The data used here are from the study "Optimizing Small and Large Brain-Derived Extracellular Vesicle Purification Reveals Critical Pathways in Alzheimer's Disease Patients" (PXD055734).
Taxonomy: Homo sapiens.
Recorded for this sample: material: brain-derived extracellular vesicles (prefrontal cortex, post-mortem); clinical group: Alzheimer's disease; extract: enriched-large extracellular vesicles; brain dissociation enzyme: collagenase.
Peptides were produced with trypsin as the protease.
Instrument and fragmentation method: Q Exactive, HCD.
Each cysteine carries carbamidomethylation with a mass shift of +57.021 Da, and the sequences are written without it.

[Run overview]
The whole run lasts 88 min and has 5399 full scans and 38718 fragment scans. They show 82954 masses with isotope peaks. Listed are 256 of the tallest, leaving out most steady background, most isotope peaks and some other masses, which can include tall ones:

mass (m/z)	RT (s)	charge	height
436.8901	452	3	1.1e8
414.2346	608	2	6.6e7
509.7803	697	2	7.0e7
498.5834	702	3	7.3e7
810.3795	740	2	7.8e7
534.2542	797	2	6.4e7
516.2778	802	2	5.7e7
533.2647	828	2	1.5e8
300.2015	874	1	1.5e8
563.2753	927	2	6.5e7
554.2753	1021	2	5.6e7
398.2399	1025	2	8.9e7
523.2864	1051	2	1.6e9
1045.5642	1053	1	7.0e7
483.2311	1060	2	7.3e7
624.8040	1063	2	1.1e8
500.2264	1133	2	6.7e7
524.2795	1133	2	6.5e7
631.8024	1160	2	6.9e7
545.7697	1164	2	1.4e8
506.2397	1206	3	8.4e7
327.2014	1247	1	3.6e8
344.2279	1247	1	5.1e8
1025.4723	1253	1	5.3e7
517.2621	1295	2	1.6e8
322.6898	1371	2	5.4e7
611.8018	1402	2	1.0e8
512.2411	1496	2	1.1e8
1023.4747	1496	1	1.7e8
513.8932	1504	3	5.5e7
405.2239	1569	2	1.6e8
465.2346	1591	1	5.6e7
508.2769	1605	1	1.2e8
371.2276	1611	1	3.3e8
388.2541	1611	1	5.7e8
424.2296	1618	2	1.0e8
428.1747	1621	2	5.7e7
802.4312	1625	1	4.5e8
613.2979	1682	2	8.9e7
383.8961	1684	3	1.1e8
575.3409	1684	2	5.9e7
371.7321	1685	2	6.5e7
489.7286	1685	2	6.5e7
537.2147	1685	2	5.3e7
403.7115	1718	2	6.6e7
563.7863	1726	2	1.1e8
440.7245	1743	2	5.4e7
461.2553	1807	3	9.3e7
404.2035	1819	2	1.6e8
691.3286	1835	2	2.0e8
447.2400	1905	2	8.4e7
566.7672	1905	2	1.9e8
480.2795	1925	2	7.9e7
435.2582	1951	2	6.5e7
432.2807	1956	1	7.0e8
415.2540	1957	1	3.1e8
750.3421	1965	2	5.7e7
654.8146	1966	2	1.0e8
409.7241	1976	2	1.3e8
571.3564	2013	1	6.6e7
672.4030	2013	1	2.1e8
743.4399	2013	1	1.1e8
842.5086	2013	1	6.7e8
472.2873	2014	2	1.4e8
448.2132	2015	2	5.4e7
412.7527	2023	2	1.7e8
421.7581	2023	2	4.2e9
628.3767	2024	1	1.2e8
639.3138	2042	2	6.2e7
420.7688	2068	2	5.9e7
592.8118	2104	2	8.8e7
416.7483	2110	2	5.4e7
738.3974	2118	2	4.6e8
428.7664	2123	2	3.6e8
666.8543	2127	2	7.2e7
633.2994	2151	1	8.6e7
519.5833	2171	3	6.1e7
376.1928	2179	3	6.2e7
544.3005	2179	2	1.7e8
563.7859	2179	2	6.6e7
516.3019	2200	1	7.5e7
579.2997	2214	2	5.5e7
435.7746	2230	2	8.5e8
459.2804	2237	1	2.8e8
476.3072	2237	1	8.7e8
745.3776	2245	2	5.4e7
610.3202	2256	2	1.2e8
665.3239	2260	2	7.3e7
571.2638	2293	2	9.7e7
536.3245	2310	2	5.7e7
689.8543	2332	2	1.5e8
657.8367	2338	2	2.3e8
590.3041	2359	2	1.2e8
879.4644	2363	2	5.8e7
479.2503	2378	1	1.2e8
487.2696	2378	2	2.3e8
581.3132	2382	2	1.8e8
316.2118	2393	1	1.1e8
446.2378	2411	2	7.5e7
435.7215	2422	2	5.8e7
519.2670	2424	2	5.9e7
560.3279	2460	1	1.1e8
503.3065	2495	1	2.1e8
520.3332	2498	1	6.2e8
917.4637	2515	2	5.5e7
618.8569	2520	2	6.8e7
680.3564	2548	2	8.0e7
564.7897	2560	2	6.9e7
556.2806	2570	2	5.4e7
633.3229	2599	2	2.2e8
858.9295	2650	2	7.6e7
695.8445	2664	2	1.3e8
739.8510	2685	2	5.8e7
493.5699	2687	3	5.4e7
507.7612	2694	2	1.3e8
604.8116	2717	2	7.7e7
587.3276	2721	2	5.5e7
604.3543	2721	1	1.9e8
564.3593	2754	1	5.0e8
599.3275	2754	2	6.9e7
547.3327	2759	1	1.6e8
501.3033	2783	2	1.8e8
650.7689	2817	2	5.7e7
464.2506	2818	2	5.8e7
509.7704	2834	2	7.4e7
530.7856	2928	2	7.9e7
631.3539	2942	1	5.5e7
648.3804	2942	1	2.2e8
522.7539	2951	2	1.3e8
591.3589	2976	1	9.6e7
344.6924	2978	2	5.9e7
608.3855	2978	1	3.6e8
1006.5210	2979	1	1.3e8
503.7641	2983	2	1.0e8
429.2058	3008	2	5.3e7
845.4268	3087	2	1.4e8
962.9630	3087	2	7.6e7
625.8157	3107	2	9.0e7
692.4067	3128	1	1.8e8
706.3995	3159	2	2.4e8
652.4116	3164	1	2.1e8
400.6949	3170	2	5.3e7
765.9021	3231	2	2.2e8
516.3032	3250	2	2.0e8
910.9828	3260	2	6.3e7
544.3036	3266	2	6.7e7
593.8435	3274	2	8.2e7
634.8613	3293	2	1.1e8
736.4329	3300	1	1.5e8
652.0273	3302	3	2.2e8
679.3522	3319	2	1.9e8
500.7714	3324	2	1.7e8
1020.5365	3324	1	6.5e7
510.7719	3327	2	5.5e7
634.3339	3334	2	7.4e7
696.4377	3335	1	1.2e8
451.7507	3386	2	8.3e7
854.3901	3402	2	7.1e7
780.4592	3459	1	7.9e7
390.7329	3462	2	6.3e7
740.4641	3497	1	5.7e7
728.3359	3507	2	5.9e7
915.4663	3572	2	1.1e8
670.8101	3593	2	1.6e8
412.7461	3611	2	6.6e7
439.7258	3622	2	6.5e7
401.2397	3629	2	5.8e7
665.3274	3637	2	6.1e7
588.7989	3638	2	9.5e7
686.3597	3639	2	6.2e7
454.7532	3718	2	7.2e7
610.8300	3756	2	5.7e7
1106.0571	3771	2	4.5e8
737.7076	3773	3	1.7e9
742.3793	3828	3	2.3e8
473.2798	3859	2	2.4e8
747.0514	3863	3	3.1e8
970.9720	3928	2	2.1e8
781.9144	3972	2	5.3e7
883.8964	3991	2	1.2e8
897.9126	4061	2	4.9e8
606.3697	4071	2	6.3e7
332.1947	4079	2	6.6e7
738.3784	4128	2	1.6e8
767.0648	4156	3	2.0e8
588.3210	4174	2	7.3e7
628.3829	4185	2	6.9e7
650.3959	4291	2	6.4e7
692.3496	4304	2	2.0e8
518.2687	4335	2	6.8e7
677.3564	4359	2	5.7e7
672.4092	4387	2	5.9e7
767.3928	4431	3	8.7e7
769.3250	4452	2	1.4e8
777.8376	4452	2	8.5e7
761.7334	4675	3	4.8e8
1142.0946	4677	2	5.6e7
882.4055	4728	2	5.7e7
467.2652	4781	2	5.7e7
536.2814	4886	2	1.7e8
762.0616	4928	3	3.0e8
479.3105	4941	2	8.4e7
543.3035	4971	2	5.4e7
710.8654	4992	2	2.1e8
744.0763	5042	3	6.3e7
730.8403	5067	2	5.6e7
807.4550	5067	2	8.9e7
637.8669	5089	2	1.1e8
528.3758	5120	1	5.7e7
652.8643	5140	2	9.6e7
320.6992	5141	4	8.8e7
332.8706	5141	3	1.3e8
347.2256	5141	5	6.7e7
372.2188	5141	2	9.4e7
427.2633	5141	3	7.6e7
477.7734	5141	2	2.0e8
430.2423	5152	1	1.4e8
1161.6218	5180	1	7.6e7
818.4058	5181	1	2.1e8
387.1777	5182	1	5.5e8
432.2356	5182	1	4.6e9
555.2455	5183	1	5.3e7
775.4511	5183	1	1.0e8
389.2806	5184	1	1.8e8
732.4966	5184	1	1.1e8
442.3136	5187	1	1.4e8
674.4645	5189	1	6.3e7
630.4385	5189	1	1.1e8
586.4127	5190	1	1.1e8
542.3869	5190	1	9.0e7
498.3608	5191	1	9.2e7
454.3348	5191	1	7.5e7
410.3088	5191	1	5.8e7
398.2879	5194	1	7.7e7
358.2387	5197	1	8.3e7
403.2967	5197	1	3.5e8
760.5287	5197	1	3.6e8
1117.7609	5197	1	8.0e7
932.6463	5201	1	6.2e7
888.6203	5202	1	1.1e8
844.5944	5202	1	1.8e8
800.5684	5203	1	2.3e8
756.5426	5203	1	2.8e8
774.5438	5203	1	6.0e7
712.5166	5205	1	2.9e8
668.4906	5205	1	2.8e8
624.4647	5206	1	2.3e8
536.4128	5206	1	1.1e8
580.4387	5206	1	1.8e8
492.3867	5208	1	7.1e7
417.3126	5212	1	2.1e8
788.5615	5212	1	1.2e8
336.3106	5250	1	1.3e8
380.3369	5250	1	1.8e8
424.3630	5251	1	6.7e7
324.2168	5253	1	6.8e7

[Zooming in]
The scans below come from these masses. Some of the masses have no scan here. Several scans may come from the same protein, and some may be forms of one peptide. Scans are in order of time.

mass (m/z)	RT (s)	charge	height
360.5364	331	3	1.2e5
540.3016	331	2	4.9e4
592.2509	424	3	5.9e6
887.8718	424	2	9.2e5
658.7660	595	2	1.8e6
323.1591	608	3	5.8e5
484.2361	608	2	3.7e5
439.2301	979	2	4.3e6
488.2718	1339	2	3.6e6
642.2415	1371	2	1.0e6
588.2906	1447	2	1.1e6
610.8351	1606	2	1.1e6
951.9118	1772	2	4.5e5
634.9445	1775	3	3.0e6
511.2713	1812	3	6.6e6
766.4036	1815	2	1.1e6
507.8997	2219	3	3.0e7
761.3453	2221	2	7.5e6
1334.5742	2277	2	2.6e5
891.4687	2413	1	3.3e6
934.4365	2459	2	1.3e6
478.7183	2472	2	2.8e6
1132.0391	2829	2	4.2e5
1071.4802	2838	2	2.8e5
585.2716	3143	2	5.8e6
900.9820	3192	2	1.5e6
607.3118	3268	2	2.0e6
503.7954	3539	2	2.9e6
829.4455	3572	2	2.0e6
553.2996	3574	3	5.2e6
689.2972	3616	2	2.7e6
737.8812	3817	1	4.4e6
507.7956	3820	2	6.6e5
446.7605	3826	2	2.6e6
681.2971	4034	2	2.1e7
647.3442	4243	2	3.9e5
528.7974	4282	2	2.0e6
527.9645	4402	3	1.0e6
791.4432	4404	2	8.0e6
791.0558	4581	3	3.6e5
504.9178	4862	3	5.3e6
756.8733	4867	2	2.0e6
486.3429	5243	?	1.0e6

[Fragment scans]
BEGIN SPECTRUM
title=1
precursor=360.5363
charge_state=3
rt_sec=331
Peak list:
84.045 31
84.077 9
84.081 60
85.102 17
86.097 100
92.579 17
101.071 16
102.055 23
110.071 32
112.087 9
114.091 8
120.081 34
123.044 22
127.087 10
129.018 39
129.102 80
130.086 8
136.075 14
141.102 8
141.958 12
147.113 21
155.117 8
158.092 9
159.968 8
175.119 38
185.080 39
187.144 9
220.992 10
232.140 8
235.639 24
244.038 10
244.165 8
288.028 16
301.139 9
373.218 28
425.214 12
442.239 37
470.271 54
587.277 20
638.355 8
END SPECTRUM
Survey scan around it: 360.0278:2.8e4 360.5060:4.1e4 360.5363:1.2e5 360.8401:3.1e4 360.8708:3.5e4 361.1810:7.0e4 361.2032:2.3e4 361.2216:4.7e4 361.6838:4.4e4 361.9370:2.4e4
Explained peaks: y1 +R at 175.119, y3 +PT at 373.218, y4 +P at 470.271, y4++ at 235.639, y6 +PA at 638.355, b5 at 442.239, y1-NH3 at 158.092, b5-NH3 at 425.214, imm(Q-NH3) at 84.045, imm(K-NH3) at 84.081, imm(Q) at 101.071, imm(R-NH3) at 112.087
First choice: KGGQAPAPPTR
Confidence in the match: fairly high, 90%
Other candidates: none close
Protein: Scinderin (SCIN, Q9Y6U3)

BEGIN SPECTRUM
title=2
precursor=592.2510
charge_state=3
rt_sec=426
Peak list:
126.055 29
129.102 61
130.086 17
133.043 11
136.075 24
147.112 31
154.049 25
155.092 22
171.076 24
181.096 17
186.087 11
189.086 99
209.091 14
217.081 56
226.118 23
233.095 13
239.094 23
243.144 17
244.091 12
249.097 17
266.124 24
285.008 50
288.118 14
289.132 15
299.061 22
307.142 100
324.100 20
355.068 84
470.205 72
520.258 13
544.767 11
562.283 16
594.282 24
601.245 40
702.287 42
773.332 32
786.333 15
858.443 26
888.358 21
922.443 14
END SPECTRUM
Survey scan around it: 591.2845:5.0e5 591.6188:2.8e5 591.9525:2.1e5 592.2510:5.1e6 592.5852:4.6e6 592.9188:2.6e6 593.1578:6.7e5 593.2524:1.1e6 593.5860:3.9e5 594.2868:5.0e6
Explained peaks: y1 +K at 147.112, y2 +C at 307.142, y3 +Y at 470.205, y4 +M at 601.245, y5 +T at 702.287, y6 +A at 773.332, y7 +D at 888.358, b2 +SE at 217.081, y1-H2O at 129.102, y1-NH3 at 130.086, y2-H2O at 289.132, a2 at 189.086, int GQ at 186.087, int TM at 233.095, int NK at 243.144, int EN at 244.091, int DAT at 288.118, int YC at 324.100, imm(C(cam)) at 133.043, imm(Y) at 136.075
First choice: SENKNEGQDATMYCK
Confidence in the match: high, 99%
Other candidates: none close
Protein: Neuroplastin (NPTN, Q9Y639)

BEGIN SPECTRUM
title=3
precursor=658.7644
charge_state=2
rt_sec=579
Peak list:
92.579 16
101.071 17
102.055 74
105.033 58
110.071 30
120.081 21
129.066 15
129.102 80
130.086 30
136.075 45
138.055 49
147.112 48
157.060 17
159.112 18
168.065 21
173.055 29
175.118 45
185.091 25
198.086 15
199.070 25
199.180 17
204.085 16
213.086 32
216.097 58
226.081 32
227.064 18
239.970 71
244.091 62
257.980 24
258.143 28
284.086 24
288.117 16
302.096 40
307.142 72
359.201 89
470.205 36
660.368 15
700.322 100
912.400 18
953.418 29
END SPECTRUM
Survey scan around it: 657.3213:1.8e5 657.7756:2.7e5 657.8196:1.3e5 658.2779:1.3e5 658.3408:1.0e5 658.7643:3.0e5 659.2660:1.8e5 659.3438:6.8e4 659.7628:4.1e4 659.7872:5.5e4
Against scan 2, this peptide measures about 458.22 Da lighter. Shared peaks include scan 2's y1, y2 and y3.
Explained peaks: y1 +K at 147.112, y2 +C at 307.142, y3 +Y at 470.205, b2 +NE at 244.091, y1-H2O at 129.102, y1-NH3 at 130.086, b2-H2O at 226.081, b2-NH3 at 227.064, b3-NH3 at 284.086, a2 at 216.097, int DAT at 288.117, imm(Q) at 101.071, imm(E) at 102.055, imm(Y) at 136.075
First choice: NEGQDATMYCK
Confidence in the match: fairly high, 90%
Other candidates: none close
Protein: Neuroplastin (NPTN, Q9Y639)

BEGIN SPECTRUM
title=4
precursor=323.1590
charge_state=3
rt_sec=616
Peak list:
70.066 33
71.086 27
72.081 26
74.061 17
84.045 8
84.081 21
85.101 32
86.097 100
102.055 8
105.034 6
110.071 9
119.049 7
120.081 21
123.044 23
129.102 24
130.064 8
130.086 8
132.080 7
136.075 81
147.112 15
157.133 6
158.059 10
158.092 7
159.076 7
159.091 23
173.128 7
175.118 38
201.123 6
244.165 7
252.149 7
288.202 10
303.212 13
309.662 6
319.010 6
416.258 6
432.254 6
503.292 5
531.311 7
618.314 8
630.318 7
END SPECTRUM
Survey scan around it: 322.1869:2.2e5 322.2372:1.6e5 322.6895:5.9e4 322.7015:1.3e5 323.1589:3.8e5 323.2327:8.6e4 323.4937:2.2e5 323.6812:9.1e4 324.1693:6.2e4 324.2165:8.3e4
Explained peaks: y1 +R at 175.118, y2 +K at 303.212, y3 +E at 432.254, y4 +A at 503.292, y4++ at 252.149, y5 +D at 618.314, y5++ at 309.662, y1-NH3 at 158.092, imm(E-H2O) at 84.045, imm(K-NH3) at 84.081, imm(E) at 102.055, imm(Y) at 136.075, imm(W) at 159.091
First choice: YWDAEKR
Confidence in the match: high, 99%
Other candidates: none close
Protein: Aspartate aminotransferase, cytoplasmic (GOT1, P17174)

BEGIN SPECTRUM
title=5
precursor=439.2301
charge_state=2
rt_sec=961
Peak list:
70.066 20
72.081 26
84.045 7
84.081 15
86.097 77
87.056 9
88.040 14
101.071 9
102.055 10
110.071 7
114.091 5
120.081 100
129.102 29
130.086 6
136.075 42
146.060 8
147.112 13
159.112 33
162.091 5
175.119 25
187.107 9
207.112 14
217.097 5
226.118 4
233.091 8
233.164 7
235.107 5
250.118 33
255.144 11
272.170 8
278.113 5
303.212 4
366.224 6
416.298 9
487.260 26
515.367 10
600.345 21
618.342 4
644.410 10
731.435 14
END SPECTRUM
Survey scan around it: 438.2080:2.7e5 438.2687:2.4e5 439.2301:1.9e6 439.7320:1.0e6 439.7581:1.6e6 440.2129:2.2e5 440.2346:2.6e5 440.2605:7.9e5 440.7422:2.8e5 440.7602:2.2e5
Explained peaks: y1 +R at 175.119, y2 +P at 272.170, y4 +SQ at 487.260, y5 +L at 600.345, b2 +NY at 278.113, y2-NH3 at 255.144, a1 at 87.056, a2 at 250.118, int QP at 226.118, imm(P) at 70.066, imm(Q-NH3) at 84.045, imm(L/I) at 86.097, imm(Q) at 101.071, imm(Y) at 136.075
First choice: NYLSQPR
Confidence in the match: high, 98%
Other candidates: none close
Protein: V-type proton ATPase subunit B, brain isoform (ATP6V1B2, P21281)

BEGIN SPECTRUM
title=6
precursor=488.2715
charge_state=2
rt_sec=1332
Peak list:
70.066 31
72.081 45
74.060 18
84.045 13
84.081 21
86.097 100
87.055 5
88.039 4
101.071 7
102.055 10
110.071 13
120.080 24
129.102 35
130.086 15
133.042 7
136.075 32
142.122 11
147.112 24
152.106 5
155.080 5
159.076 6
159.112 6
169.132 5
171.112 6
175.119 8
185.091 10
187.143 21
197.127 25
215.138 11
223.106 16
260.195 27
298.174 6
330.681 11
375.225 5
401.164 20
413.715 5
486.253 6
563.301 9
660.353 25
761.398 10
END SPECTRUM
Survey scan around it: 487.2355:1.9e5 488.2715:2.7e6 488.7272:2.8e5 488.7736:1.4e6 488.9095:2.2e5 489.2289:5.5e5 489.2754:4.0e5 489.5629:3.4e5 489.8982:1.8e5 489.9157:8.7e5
Explained peaks: y1 +K at 147.112, y2 +L at 260.195, y3 +D at 375.225, y5 +ST at 563.301, y6 +P at 660.353, y6++ at 330.681, y7 +T at 761.398, b2 +LT at 215.138, y1-H2O at 129.102, y1-NH3 at 130.086, b2-H2O at 197.127, b3-H2O at 298.174, a2 at 187.143, int PS at 185.091, int PSTD at 401.164, imm(P) at 70.066, imm(T) at 74.060, imm(K-NH3) at 84.081, imm(L/I) at 86.097, imm(D) at 88.039
First choice: LTTPSTDLK
Confidence in the match: high, 99%
Other candidates: none close
Protein: Sodium- and chloride-dependent GABA transporter 3 (SLC6A11, P48066)

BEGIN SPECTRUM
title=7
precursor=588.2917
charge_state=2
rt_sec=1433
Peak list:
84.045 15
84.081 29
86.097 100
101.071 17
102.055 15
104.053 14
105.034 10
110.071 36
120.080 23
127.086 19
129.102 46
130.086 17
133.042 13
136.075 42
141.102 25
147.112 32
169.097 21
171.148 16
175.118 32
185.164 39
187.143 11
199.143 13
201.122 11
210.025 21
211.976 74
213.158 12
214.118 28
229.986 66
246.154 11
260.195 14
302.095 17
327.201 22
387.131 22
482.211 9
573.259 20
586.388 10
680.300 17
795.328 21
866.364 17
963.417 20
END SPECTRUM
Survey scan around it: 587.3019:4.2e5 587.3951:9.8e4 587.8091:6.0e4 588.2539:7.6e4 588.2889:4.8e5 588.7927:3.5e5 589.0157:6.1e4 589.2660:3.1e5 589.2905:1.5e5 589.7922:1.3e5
Explained peaks: y1 +R at 175.118, y6 at 680.300, y7 +N[+0.9840] at 795.328, y8 +A at 866.364, y9 +P at 963.417, y9++ at 482.211, b2 +VL at 213.158, a2 at 185.164, imm(E-H2O) at 84.045, imm(L/I) at 86.097, imm(E) at 102.055, imm(M) at 104.053
First choice: VLPAN[+0.9840]SMAESR
Confidence in the match: high, 99%
Other candidates: none close
Protein: Plasma membrane calcium-transporting ATPase 4 (ATP2B4, P23634)

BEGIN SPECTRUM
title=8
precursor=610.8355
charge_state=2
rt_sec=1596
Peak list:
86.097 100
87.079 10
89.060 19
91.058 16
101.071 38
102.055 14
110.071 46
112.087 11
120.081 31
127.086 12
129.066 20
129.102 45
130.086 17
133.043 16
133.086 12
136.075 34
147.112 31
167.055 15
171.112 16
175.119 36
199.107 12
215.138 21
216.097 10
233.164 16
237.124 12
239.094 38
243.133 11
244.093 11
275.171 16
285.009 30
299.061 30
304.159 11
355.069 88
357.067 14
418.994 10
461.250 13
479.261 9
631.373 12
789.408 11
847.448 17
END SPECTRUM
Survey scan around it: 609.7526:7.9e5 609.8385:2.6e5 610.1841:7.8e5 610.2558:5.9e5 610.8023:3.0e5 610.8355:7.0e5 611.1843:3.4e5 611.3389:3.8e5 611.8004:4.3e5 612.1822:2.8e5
Explained peaks: y1 +K at 147.112, b2 +EL at 243.133, y1-H2O at 129.102, y1-NH3 at 130.086, a1 at 102.055, a2 at 215.138, imm(L/I) at 86.097, imm(R-NH3) at 112.087, imm(F) at 120.081
First choice: ELKFDGRLDK
Confidence in the match: low, 60%
Other candidates: none close
Protein: Protein TASOR (TASOR, Q9UK61), if the peptide is right

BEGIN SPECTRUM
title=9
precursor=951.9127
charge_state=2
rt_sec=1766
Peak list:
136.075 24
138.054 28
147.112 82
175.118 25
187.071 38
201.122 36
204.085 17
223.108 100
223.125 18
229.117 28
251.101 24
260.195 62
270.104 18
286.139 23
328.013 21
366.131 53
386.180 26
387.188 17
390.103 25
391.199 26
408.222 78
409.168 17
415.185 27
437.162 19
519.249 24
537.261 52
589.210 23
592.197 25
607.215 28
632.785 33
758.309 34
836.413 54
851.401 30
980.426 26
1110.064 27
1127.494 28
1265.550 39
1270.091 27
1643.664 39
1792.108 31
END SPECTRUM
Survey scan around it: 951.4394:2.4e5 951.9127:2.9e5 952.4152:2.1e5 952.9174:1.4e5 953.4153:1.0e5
Explained peaks: y1 +K at 147.112, y2 +I at 260.195, y7 at 851.401, y8 +E at 980.426, y9 +F at 1127.494, y10++ +H at 632.785, b2 +SY at 251.101, b3 +D at 366.131, b4 +A at 437.162, b7-H2O at 758.309, a2 at 223.108, a4 at 409.168, int THF at 386.180, int CND at 390.103, imm(Y) at 136.075
First choice: SYDATTHFETTCNDIK
Confidence in the match: high, 99%
Other candidates: none close
Protein: Rab GDP dissociation inhibitor alpha (GDI1, P31150)

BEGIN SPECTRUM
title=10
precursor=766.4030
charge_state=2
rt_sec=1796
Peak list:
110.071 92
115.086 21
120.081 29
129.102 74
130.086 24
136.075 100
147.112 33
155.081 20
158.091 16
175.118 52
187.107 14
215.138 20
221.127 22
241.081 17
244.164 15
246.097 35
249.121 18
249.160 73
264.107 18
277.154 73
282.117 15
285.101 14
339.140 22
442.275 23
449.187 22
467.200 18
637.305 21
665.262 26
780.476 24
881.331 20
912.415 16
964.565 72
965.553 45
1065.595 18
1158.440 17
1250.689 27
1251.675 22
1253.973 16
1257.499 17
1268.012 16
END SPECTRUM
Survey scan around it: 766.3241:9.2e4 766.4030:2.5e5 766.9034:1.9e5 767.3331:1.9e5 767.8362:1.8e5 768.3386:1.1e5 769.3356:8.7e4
Explained peaks: y1 +R at 175.118, y4 +PLG at 442.275, y8 at 780.476, y10 +PS at 964.565, y11 +T at 1065.595, y13 +GQ at 1250.689, b3 +GSH at 282.117, b4 +G at 339.140, b5 +Q at 467.200, y1-NH3 at 158.091, b3-H2O at 264.107, b5-H2O at 449.187, imm(H) at 110.071
First choice: GSHGQTPSPGALPLGR
Confidence in the match: fairly high, 90%
Other candidates: none close
Protein: Synapsin-1 (SYN1, P17600)

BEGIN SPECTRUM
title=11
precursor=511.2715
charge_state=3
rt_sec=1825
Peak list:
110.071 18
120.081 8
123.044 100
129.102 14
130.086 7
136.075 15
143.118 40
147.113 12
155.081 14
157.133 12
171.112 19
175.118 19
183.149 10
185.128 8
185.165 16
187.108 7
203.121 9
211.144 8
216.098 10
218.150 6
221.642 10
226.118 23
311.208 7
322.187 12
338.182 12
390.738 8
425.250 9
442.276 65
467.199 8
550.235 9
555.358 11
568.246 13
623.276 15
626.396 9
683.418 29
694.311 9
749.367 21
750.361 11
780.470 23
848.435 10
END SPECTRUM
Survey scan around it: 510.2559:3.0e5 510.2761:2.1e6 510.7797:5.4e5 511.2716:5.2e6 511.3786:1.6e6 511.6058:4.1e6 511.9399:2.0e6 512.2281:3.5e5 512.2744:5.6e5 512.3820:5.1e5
The same neutral mass as scan 10, in a different charge state and at about the same time. Shared peaks include that scan's b5, y1, y4 and y8.
Explained peaks: y1 +R at 175.118, y4 +PLG at 442.276, y4++ at 221.642, y5 +L at 555.358, y6 +A at 626.396, y7 +G at 683.418, y8 +P at 780.470, y8++ at 390.738, b5 at 467.199, b6 +T at 568.246, y4-NH3 at 425.250, b6-H2O at 550.235, int PGA at 226.118, imm(H) at 110.071
First choice: GSHGQTPSPGALPLGR
Confidence in the match: high, 99%
Other candidates: none close
Protein: Synapsin-1 (SYN1, P17600)

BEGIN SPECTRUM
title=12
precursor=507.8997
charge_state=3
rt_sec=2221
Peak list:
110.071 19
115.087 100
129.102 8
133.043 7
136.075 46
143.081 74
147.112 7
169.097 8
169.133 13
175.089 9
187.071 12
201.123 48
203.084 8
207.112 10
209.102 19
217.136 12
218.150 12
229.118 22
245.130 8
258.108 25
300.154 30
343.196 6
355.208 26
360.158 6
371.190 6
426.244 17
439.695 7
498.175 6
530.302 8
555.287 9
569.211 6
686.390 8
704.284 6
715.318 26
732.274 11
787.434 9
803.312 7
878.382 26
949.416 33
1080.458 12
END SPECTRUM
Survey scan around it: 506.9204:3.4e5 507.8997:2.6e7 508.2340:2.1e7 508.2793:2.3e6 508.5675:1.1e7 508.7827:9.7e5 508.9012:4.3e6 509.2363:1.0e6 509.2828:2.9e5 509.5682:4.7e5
Explained peaks: y1 +K at 147.112, y2 +A at 218.150, y3 +H at 355.208, y4 +A at 426.244, y5 +E at 555.287, y6 +C at 715.318, y7 +Y at 878.382, y7++ at 439.695, y8 +A at 949.416, y9 +M at 1080.458, b2 +AA at 143.081, y1-H2O at 129.102, y2-NH3 at 201.123, a2 at 115.087, int MA-CO at 175.089, int AD at 187.071, int MA at 203.084, int AH at 209.102, int LM-CO at 217.136, int DL at 229.118, int LM at 245.130, int AAD at 258.108, int ADL at 300.154, int DLM at 360.158, int AADL at 371.190, int CEAH at 498.175, imm(H) at 110.071, imm(C(cam)) at 133.043, imm(Y) at 136.075
First choice: AAADLMAYCEAHAK
Confidence in the match: high, 99%
Other candidates: none close
Protein: Guanine nucleotide-binding protein G(I)/G(S)/G(O) subunit gamma-2 (GNG2, P59768)

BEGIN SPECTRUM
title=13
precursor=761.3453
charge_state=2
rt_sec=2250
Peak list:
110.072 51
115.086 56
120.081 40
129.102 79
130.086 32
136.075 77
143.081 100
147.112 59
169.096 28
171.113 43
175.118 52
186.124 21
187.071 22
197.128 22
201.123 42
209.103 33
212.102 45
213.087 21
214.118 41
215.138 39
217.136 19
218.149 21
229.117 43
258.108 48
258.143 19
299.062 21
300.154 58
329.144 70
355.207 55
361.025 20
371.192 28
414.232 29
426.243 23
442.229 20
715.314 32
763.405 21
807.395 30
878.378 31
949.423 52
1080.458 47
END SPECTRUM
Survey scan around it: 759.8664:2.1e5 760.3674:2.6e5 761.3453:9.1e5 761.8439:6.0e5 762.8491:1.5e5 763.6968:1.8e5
The same neutral mass as scan 12, at another charge and at about the same time. The peaks in common include that scan's y1, y2, y3, y4, y6, y7, y8 and y9.
Explained peaks: y1 +K at 147.112, y2 +A at 218.149, y3 +H at 355.207, y4 +A at 426.243, y6 +CE at 715.314, y7 +Y at 878.378, y8 +A at 949.423, y9 +M at 1080.458, b2 +AA at 143.081, b3 +A at 214.118, b4 +D at 329.144, b5 +L at 442.229, y1-H2O at 129.102, y1-NH3 at 130.086, y2-NH3 at 201.123, a2 at 115.086, a3 at 186.124, a5 at 414.232, int AD at 187.071, int AH at 209.103, int DL at 229.117, int AAD at 258.108, int ADL at 300.154, int AADL at 371.192, imm(H) at 110.072, imm(Y) at 136.075
First choice: AAADLMAYCEAHAK
Confidence in the match: high, 99%
Other candidates: none close
Protein: Guanine nucleotide-binding protein G(I)/G(S)/G(O) subunit gamma-2 (GNG2, P59768)

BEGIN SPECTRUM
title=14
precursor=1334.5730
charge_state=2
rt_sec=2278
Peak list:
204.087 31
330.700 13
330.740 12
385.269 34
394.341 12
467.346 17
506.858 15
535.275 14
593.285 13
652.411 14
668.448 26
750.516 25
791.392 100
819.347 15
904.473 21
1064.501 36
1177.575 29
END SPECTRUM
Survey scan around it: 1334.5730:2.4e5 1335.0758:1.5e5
Explained peaks: y5 at 593.285, y7 +PT at 791.392, y8 +L at 904.473, y9 +C at 1064.501, y10 +L at 1177.575
First choice: GTNPCSVNNGDCSQLCLPTSETTR
Confidence in the match: low, 60%
Other candidates: none close
Protein: Prolow-density lipoprotein receptor-related protein 1 (LRP1, Q07954), if the peptide is right

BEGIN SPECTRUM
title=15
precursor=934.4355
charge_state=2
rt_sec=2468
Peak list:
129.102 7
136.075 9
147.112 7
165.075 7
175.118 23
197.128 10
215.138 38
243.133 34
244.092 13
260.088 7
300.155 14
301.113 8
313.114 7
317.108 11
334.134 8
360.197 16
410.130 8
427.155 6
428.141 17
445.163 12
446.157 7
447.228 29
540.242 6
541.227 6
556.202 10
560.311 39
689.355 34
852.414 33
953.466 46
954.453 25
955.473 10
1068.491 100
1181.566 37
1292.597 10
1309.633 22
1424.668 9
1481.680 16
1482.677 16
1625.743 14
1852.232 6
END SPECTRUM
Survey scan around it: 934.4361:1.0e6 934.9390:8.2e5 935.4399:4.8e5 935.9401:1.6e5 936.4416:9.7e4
Explained peaks: y1 +R at 175.118, y4 +GGA at 360.197, y5 +S at 447.228, y6 +L at 560.311, y7 +E at 689.355, y8 +Y at 852.414, y9 +T at 953.466, y10 +D at 1068.491, y11 +I at 1181.566, y12 +Q at 1309.633, y13 +D at 1424.668, y14 +G at 1481.680, y16 +GS at 1625.743, b2 +IE at 243.133, b3 +G at 300.155, y12-NH3 at 1292.597, b6-H2O at 541.227, a2 at 215.138, int DQ at 244.092, int SGD at 260.088, int GDQ at 301.113, int GSGD at 317.108, imm(Y) at 136.075, y14 M+1 at 1482.677
First choice: IEGSGDQIDTYELSGGAR
Confidence in the match: high, 99%
Other candidates: none close
Protein: Dynamin-1 (DNM1, Q05193)

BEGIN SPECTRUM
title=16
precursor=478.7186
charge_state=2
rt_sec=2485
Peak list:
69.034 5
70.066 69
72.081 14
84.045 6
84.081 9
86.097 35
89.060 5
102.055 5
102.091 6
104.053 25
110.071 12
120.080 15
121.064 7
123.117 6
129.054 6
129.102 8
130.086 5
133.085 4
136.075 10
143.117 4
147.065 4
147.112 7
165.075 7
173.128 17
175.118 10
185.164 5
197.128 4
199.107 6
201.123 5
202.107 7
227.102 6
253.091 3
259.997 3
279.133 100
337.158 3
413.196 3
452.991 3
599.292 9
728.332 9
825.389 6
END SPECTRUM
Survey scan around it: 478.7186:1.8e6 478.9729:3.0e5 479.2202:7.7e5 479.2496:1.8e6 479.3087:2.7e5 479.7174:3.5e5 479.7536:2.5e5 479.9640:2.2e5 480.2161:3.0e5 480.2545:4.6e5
Explained peaks: y1 +R at 175.118, y4 +FYN at 599.292, y5 +E at 728.332, y6 +P at 825.389, y6++ at 413.196, imm(P) at 70.066, imm(E-H2O) at 84.045, imm(E) at 102.055, imm(M) at 104.053, imm(F) at 120.080, imm(Y) at 136.075
First choice: MPEFYNR
Confidence in the match: high, 99%
Other candidates: none close
Protein: Argininosuccinate synthase (ASS1, P00966)

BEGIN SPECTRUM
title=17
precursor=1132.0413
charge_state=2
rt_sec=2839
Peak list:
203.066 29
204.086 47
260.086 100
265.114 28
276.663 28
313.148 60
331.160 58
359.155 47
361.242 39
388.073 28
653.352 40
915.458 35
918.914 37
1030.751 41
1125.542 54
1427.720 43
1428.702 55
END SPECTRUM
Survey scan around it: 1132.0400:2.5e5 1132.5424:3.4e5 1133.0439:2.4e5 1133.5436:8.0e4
Explained peaks: y3 +TLK at 361.242, y5 +YE at 653.352, b2 +SD at 203.066, b3 +G at 260.086, b4 +V at 359.155, a4 at 331.160
First choice: SDGVYTGLSTRN[+0.9840]QETYETLK
Confidence in the match: low, 55%
Other candidates: SDGVYTGLSTRNQ[+0.9840]ETYETLK, very low, 15%
Protein: High affinity immunoglobulin epsilon receptor subunit gamma (FCER1G, P30273), if the peptide is right

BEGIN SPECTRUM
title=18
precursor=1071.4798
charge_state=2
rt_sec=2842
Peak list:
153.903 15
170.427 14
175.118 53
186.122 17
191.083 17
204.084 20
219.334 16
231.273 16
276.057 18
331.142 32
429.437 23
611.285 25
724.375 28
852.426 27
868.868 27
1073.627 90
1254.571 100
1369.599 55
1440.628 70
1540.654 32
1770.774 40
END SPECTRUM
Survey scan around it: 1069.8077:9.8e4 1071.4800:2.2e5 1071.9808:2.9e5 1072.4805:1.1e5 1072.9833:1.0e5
Explained peaks: y1 +R at 175.118, y4 +CLY at 611.285, y5 +L at 724.375, y6 +Q at 852.426, y10 at 1254.571, y11 +N[+0.9840] at 1369.599, y12 +A at 1440.628, y15 +CAV at 1770.774, int VCA at 331.142
First choice: GTNVCAVAN[+0.9840]GGCQQLCLYR
Confidence in the match: fairly high, 90%
Other candidates: none close
Protein: Prolow-density lipoprotein receptor-related protein 1 (LRP1, Q07954)

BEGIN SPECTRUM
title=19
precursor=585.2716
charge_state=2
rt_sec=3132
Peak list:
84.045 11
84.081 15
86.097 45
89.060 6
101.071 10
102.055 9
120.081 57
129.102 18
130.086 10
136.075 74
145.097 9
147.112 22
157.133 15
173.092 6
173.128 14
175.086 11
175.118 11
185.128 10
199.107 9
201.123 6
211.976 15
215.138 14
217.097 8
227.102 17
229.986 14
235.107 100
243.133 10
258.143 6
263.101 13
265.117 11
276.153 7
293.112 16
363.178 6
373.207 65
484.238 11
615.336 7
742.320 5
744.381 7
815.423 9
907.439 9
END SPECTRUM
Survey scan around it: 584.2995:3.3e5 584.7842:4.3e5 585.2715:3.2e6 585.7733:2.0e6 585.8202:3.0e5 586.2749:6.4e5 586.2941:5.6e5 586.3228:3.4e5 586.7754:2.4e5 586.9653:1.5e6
Explained peaks: y1 +K at 147.112, y2 +E at 276.153, y3 +P at 373.207, y5 +LE at 615.336, y6 +E at 744.381, y7 +Y at 907.439, b2 +DF at 263.101, y1-H2O at 129.102, y1-NH3 at 130.086, y2-H2O at 258.143, y4-H2O at 484.238, a2 at 235.107, int EP-CO at 199.107, int EL-CO at 215.138, int EP at 227.102, int EL at 243.133, int YE-CO at 265.117, int YE at 293.112, imm(E-H2O) at 84.045, imm(K-NH3) at 84.081, imm(L/I) at 86.097, imm(E) at 102.055, imm(F) at 120.081, imm(Y) at 136.075
First choice: DFYELEPEK
Confidence in the match: high, 99%
Other candidates: none close
Protein: Glycogen phosphorylase, brain form (PYGB, P11216)

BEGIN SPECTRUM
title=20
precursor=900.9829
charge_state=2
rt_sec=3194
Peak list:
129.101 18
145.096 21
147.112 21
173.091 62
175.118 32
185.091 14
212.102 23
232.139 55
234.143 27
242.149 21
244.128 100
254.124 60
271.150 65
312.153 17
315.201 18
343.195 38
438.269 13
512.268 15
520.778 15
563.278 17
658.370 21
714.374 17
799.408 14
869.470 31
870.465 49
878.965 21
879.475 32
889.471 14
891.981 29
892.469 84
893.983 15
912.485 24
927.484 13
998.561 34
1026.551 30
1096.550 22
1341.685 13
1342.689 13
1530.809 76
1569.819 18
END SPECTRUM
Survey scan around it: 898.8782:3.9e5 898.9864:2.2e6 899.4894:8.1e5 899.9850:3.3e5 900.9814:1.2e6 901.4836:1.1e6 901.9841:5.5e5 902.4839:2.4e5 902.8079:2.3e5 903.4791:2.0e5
Explained peaks: y1 +R at 175.118, y2 +G at 232.139, y5 +TTE at 563.278, y8 +QVV at 889.471, y15 at 1530.809, b2 +NR at 271.150, b8 at 799.408, b9 +I at 912.485, b10++ +Q at 520.778, b15 at 1569.819, b2-NH3 at 254.124, b10-NH3++ at 512.268, prec-H2O++ at 891.981, prec-NH3++ at 892.469, int PS at 185.091, int IQ at 242.149
First choice: NRPSSGSLIQVVTTEGR
Confidence in the match: fairly high, 90%
Other candidates: none close
Protein: Dihydropteridine reductase (QDPR, P09417)

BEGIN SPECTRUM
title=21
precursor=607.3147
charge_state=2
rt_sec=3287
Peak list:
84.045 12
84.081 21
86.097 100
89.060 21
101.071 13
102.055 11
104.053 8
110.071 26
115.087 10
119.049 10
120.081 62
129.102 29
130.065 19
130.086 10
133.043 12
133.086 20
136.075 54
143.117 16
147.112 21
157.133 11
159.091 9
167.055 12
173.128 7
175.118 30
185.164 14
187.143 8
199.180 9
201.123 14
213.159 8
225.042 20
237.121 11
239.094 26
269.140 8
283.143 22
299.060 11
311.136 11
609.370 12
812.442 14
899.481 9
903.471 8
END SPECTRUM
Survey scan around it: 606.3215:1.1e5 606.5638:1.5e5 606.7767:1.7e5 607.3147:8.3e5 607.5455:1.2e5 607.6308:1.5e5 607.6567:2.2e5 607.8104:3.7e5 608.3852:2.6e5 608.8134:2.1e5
Explained peaks: y1 +R at 175.118, y7 at 812.442, y8 +S at 899.481, a1 at 101.071, imm(Q-NH3) at 84.045, imm(L/I) at 86.097, imm(C(cam)) at 133.043, imm(W) at 159.091
First choice: QWSPCVAPLR
Confidence in the match: fairly high, 90%
Other candidates: none close
Protein: Kelch repeat and BTB domain-containing protein 11 (KBTBD11, O94819)

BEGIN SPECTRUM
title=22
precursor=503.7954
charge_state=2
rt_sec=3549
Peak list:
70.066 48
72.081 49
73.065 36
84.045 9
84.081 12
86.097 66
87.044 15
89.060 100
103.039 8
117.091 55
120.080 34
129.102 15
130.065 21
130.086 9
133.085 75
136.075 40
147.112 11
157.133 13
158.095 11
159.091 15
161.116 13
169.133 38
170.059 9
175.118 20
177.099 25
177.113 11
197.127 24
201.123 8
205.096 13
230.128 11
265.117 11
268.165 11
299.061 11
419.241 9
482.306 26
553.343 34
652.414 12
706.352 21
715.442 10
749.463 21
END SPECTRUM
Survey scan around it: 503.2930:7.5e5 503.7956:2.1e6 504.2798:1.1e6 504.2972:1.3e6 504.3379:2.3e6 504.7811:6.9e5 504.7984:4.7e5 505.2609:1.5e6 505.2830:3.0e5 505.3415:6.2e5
Explained peaks: y1 +R at 175.118, y4 +PLP at 482.306, y5 +A at 553.343, y6 +V at 652.414, y7 +P at 749.463, a2 at 230.128, int APV at 268.165, imm(P) at 70.066, imm(V) at 72.081, imm(L/I) at 86.097, imm(W) at 159.091
First choice: WAPVAPLPR
Confidence in the match: high, 99%
Other candidates: none close
Protein: Kelch repeat and BTB domain-containing protein 11 (KBTBD11, O94819)

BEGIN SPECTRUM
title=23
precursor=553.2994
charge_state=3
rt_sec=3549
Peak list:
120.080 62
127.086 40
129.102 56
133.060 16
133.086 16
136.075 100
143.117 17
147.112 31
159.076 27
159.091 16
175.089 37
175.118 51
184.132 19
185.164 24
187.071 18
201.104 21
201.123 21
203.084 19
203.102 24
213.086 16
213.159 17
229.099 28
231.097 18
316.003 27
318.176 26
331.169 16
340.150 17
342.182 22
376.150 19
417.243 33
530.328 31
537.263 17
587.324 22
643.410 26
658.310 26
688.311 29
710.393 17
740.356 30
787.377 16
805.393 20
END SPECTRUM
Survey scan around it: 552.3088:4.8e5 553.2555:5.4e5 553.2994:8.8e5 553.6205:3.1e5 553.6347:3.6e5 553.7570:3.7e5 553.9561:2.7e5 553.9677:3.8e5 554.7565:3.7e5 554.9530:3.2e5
Explained peaks: y1 +K at 147.112, y3 +GN at 318.176, y4 +V at 417.243, y5 +L at 530.328, y6 +I at 643.410, b6 at 688.311, b7 +V at 787.377, y1-H2O at 129.102
First choice: VKDTEDVPMILVGNK
Confidence in the match: high, 99%
Other candidates: none close
Protein: Ras-related protein Rap-1A (RAP1A, P62834)

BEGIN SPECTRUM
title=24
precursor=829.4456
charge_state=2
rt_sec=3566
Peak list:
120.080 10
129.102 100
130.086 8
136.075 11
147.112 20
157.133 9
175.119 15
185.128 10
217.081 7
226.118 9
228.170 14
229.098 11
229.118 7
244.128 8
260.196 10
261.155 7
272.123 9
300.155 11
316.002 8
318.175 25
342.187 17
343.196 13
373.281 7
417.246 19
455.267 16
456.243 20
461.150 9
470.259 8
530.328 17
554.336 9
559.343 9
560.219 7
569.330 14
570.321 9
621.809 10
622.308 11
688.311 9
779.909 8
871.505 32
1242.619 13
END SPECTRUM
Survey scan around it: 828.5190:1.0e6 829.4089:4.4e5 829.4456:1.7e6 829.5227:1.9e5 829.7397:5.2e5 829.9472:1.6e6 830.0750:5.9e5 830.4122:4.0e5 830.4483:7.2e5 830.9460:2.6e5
Same neutral mass as scan 23, in a different charge state and at about the same time. Shared peaks include that scan's b6, y1, y3, y4 and y5.
Explained peaks: y1 +K at 147.112, y2 +N at 261.155, y3 +G at 318.175, y4 +V at 417.246, y5 +L at 530.328, y8 +PMI at 871.505, y14++ at 779.909, b2 +VK at 228.170, b3 +D at 343.196, b6 +TED at 688.311, y1-H2O at 129.102, y1-NH3 at 130.086, y2-NH3 at 244.128, int PMIL at 455.267, int DTED at 461.150, int PMILV at 554.336
First choice: VKDTEDVPMILVGNK
Confidence in the match: high, 99%
Other candidates: none close
Protein: Ras-related protein Rap-1A (RAP1A, P62834)

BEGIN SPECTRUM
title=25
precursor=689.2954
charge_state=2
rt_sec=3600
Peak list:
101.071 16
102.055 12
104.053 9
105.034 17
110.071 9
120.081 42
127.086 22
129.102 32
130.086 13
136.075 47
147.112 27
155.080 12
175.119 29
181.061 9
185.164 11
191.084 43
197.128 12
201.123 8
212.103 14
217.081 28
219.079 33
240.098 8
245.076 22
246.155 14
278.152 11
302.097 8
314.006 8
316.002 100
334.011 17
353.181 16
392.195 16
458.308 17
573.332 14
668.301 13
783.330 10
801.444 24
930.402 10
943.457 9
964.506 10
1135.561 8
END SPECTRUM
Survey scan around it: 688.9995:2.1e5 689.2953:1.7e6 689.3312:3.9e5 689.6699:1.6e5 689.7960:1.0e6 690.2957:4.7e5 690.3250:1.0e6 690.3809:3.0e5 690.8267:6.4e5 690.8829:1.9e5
Explained peaks: y1 +K at 147.112, y2 +M at 278.152, y3 +N at 392.195, y5 +FE at 668.301, y6 +D at 783.330, y7 +F at 930.402, b2 +M[+15.9949]A at 219.079, y1-H2O at 129.102, y1-NH3 at 130.086, b2-CH4SO at 155.080, b3-CH4SO at 212.103, a2 at 191.084, imm(E) at 102.055, imm(M) at 104.053, imm(F) at 120.081
First choice: M[+15.9949]AGTAFDFENMK
Confidence in the match: high, 99%
Other candidates: none close
Protein: Rab GDP dissociation inhibitor alpha (GDI1, P31150)

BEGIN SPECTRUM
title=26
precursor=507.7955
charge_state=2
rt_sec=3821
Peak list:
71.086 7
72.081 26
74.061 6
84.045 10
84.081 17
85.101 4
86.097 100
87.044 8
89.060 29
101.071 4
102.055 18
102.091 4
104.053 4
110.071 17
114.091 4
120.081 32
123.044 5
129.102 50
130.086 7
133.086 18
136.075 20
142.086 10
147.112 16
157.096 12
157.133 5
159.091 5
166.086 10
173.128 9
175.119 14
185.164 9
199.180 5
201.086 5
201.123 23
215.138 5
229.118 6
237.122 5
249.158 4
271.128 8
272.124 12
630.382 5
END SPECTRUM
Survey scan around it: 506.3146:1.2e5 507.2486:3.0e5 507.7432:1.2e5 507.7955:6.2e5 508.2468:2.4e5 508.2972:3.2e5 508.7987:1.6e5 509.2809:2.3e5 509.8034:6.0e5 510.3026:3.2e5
Explained peaks: y1 +K at 147.112, y6 at 630.382, y1-H2O at 129.102, y1-NH3 at 130.086, a2 at 215.138, int EAA at 272.124, imm(V) at 72.081, imm(E-H2O) at 84.045, imm(K-NH3) at 84.081, imm(L/I) at 86.097, imm(E) at 102.055
First choice: LEAALAAEVK
Confidence in the match: low, 55%
Other candidates: none close
Protein: Serpin H1 (SERPINH1, P50454), if the peptide is right

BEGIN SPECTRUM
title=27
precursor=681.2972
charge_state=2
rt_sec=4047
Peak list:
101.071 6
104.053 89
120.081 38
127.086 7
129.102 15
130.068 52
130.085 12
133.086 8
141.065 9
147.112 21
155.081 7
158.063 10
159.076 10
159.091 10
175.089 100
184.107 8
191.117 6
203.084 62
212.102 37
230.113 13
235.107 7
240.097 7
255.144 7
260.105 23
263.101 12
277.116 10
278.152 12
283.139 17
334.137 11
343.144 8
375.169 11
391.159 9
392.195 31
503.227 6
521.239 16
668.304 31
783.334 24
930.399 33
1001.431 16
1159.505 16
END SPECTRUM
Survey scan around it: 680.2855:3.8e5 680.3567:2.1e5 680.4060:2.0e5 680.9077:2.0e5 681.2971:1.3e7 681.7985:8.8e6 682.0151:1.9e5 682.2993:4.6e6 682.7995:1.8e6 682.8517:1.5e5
Relative to scan 25, this peptide measures about 16.00 Da lighter. Shared peaks include scan 25's y1, y2, y3, y5, y6 and y7. Shifted by that mass: that scan's b2 to 203.084.
Explained peaks: y1 +K at 147.112, y2 +M at 278.152, y3 +N at 392.195, y4 +E at 521.239, y5 +F at 668.304, y6 +D at 783.334, y7 +F at 930.399, y8 +A at 1001.431, y10 +GT at 1159.505, b2 +MA at 203.084, b3 +G at 260.105, y1-H2O at 129.102, y1-NH3 at 130.085, y3-NH3 at 375.169, y4-H2O at 503.227, b4-H2O at 343.144, a2 at 175.089, int GT-H2O at 141.065, int GT at 159.076, int AGT-H2O at 212.102, int AGT at 230.113, int FD-CO at 235.107, int FD at 263.101, int FE at 277.116, int AFD at 334.137, int FEN at 391.159, imm(M) at 104.053, imm(F) at 120.081
First choice: MAGTAFDFENMK
Confidence in the match: high, 99%
Other candidates: none close
Protein: Rab GDP dissociation inhibitor alpha (GDI1, P31150)

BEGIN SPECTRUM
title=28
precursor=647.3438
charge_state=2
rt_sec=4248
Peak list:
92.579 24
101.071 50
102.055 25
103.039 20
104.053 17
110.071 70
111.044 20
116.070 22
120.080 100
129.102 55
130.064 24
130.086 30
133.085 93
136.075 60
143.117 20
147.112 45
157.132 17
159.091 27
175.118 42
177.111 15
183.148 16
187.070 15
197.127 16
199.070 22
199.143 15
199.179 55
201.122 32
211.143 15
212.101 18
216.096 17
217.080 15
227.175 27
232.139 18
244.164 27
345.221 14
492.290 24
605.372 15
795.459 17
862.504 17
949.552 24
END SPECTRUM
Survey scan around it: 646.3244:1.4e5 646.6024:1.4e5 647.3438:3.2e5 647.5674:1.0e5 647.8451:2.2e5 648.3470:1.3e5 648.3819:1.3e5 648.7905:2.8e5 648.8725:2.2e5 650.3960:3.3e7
Explained peaks: y1 +R at 175.118, y2 +G at 232.139, y3 +I at 345.221, y4 +F at 492.290, y5 +L at 605.372, y8 +GSL at 862.504, b2 +DT at 217.080, b2-H2O at 199.070, imm(Q) at 101.071, imm(F) at 120.080
First choice: DTQSGSLLFIGR
Confidence in the match: high, 99%
Other candidates: none close
Protein: Serpin H1 (SERPINH1, P50454)

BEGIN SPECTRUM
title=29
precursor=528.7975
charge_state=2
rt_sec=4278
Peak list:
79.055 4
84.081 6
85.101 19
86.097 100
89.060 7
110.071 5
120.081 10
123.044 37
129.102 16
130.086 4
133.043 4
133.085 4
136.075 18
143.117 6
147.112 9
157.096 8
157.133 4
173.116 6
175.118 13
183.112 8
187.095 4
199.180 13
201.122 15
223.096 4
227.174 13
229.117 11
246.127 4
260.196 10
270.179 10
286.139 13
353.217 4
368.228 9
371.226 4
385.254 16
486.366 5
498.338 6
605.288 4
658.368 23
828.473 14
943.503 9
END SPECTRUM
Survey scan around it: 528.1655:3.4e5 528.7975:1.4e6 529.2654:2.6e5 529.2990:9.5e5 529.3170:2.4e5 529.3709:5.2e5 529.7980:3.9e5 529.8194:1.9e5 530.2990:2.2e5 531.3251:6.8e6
Explained peaks: y1 +R at 175.118, y3 +PL at 385.254, y4 +I at 498.338, y5 +C at 658.368, y7 +GL at 828.473, y8 +D at 943.503, b2 +LD at 229.117, b3 +G at 286.139, y3-NH3 at 368.228, a2 at 201.122, imm(L/I) at 86.097, imm(C(cam)) at 133.043
First choice: LDGLCIPLR
Confidence in the match: high, 99%
Other candidates: none close
Protein: Prolow-density lipoprotein receptor-related protein 1 (LRP1, Q07954)

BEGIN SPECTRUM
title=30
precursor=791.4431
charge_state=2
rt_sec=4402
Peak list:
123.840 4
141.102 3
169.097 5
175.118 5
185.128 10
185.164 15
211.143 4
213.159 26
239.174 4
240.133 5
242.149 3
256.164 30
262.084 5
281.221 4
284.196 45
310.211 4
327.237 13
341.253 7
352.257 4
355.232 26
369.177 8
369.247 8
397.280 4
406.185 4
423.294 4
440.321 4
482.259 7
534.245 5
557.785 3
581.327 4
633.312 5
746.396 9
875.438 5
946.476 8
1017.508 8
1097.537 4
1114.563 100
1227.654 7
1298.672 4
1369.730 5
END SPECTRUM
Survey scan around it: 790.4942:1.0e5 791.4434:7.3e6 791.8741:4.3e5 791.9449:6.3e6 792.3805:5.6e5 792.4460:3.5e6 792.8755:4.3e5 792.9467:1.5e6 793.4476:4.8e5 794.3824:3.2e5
Explained peaks: y1 +R at 175.118, y3 +AC at 406.185, y4 +Q at 534.245, y5 +V at 633.312, y6 +L at 746.396, y7 +E at 875.438, y8 +A at 946.476, y9 +A at 1017.508, y10 +P at 1114.563, y10++ at 557.785, y11 +L at 1227.654, y13 +AA at 1369.730, b2 +VL at 213.159, b3 +A at 284.196, b4 +A at 355.232, y10-NH3 at 1097.537, a2 at 185.164, a4 at 327.237, int PA-CO at 141.102, int PA at 169.097, int LA at 185.128, int LP at 211.143, int PAA at 240.133, int LAA at 256.164, int PAAE at 369.177, int LAAL at 369.247, int PAAEL at 482.259, int PAAELV at 581.327
First choice: VLAALPAAELVQACR
Confidence in the match: high, 99%
Other candidates: none close
Protein: F-box only protein 2 (FBXO2, Q9UK22)

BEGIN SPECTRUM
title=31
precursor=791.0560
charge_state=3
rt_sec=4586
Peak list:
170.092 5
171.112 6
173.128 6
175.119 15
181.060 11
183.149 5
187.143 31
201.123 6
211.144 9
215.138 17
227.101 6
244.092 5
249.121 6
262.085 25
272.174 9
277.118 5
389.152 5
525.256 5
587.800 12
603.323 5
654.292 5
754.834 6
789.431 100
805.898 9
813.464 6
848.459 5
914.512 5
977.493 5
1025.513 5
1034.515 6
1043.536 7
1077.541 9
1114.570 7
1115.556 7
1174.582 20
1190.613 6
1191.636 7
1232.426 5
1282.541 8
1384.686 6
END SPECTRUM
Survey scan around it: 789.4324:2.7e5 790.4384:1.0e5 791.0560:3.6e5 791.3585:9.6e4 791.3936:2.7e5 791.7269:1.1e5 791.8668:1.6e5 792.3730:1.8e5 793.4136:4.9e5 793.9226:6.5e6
Explained peaks: y1 +R at 175.119, y4 +WIE at 603.323, y6 +PI at 813.464, y7 +T at 914.512, y8 +E at 1043.536, y9 +F at 1190.613, y11 +GH at 1384.686, y13++ +PE at 805.898, b2 +TL at 215.138, b19++ at 1034.515, b19-H2O++ at 1025.513, a2 at 187.143
First choice: TLVSSSADPEGHFETPIWIER
Confidence in the match: high, 99%
Other candidates: none close
Protein: Neutral alpha-glucosidase AB (GANAB, Q14697)

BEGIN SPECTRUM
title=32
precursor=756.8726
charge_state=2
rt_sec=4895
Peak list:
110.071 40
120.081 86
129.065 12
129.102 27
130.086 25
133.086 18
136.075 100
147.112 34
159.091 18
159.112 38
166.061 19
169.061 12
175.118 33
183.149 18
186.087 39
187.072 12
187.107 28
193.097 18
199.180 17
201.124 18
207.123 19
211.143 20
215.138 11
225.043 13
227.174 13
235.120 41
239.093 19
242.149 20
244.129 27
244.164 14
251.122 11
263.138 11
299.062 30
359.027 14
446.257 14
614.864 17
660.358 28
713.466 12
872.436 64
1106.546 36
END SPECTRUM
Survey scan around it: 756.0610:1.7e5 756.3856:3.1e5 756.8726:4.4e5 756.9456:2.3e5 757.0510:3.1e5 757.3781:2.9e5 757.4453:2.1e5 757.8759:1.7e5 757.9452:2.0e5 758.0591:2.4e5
Explained peaks: y1 +R at 175.118, y4 +WIW at 660.358, y6 +PD at 872.436, y8 +PH at 1106.546, b2 +SV at 187.107, b3 +G at 244.129, a2 at 159.112, imm(H) at 110.071, imm(Y) at 136.075, imm(W) at 159.091
First choice: SVGYPHPDWIWR
Confidence in the match: high, 99%
Other candidates: none close
Protein: Neuroplastin (NPTN, Q9Y639)

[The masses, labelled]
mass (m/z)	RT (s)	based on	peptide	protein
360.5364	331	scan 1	KGGQAPAPPTR	SCIN
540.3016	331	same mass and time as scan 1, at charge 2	KGGQAPAPPTR	SCIN
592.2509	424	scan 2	SENKNEGQDATMYCK	NPTN
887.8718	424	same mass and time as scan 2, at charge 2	SENKNEGQDATMYCK	NPTN
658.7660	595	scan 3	NEGQDATMYCK	NPTN
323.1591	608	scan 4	YWDAEKR	GOT1
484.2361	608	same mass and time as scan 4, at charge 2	YWDAEKR	GOT1
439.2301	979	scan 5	NYLSQPR	ATP6V1B2
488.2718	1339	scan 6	LTTPSTDLK	SLC6A11
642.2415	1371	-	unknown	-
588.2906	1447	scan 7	VLPAN[+0.9840]SMAESR	ATP2B4
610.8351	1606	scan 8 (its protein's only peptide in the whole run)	ELKFDGRLDK (uncertain)	TASOR, if the peptide is right (rests on one peptide)
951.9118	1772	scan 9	SYDATTHFETTCNDIK	GDI1
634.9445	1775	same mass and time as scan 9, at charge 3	SYDATTHFETTCNDIK	GDI1
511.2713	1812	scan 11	GSHGQTPSPGALPLGR	SYN1
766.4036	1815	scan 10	GSHGQTPSPGALPLGR	SYN1
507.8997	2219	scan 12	AAADLMAYCEAHAK	GNG2
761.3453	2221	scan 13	AAADLMAYCEAHAK	GNG2
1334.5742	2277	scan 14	GTNPCSVNNGDCSQLCLPTSETTR (uncertain)	LRP1, if the peptide is right
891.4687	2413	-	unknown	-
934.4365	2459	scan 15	IEGSGDQIDTYELSGGAR	DNM1
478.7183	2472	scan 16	MPEFYNR	ASS1
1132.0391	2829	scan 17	SDGVYTGLSTRN[+0.9840]QETYETLK (uncertain)	FCER1G, if the peptide is right
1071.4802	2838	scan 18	GTNVCAVAN[+0.9840]GGCQQLCLYR	LRP1
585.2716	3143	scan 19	DFYELEPEK	PYGB
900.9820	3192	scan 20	NRPSSGSLIQVVTTEGR	QDPR
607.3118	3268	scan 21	QWSPCVAPLR	KBTBD11
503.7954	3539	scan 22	WAPVAPLPR	KBTBD11
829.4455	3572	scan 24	VKDTEDVPMILVGNK	RAP1A
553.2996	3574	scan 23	VKDTEDVPMILVGNK	RAP1A
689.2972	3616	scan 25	M[+15.9949]AGTAFDFENMK	GDI1
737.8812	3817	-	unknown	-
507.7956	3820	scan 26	LEAALAAEVK (uncertain)	SERPINH1, if the peptide is right
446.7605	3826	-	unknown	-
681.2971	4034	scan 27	MAGTAFDFENMK	GDI1
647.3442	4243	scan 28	DTQSGSLLFIGR	SERPINH1
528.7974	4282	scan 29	LDGLCIPLR	LRP1
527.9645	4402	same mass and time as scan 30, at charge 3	VLAALPAAELVQACR	FBXO2
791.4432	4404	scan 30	VLAALPAAELVQACR	FBXO2
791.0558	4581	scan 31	TLVSSSADPEGHFETPIWIER	GANAB
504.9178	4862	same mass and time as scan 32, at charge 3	SVGYPHPDWIWR	NPTN
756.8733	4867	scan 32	SVGYPHPDWIWR	NPTN
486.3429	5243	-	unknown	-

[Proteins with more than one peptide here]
- Scans 2, 3 and 32: 3 peptides of Neuroplastin (NPTN, Q9Y639). These scans cover residues 246-272 of its 398 residues.
- Scans 9, 25 and 27: 2 peptides of Rab GDP dissociation inhibitor alpha (GDI1, P31150). These scans cover residues 403-418 and 424-435 of its 447 residues.
- Scans 18 and 29: 2 peptides of Prolow-density lipoprotein receptor-related protein 1 (LRP1, Q07954). These scans cover residues 1071-1079 and 2155-2173 of its 4544 residues. Scan 14 may belong here too.
- Scans 21 and 22: 2 peptides of Kelch repeat and BTB domain-containing protein 11 (KBTBD11, O94819). These scans cover residues 435-443 and 533-542 of its 623 residues.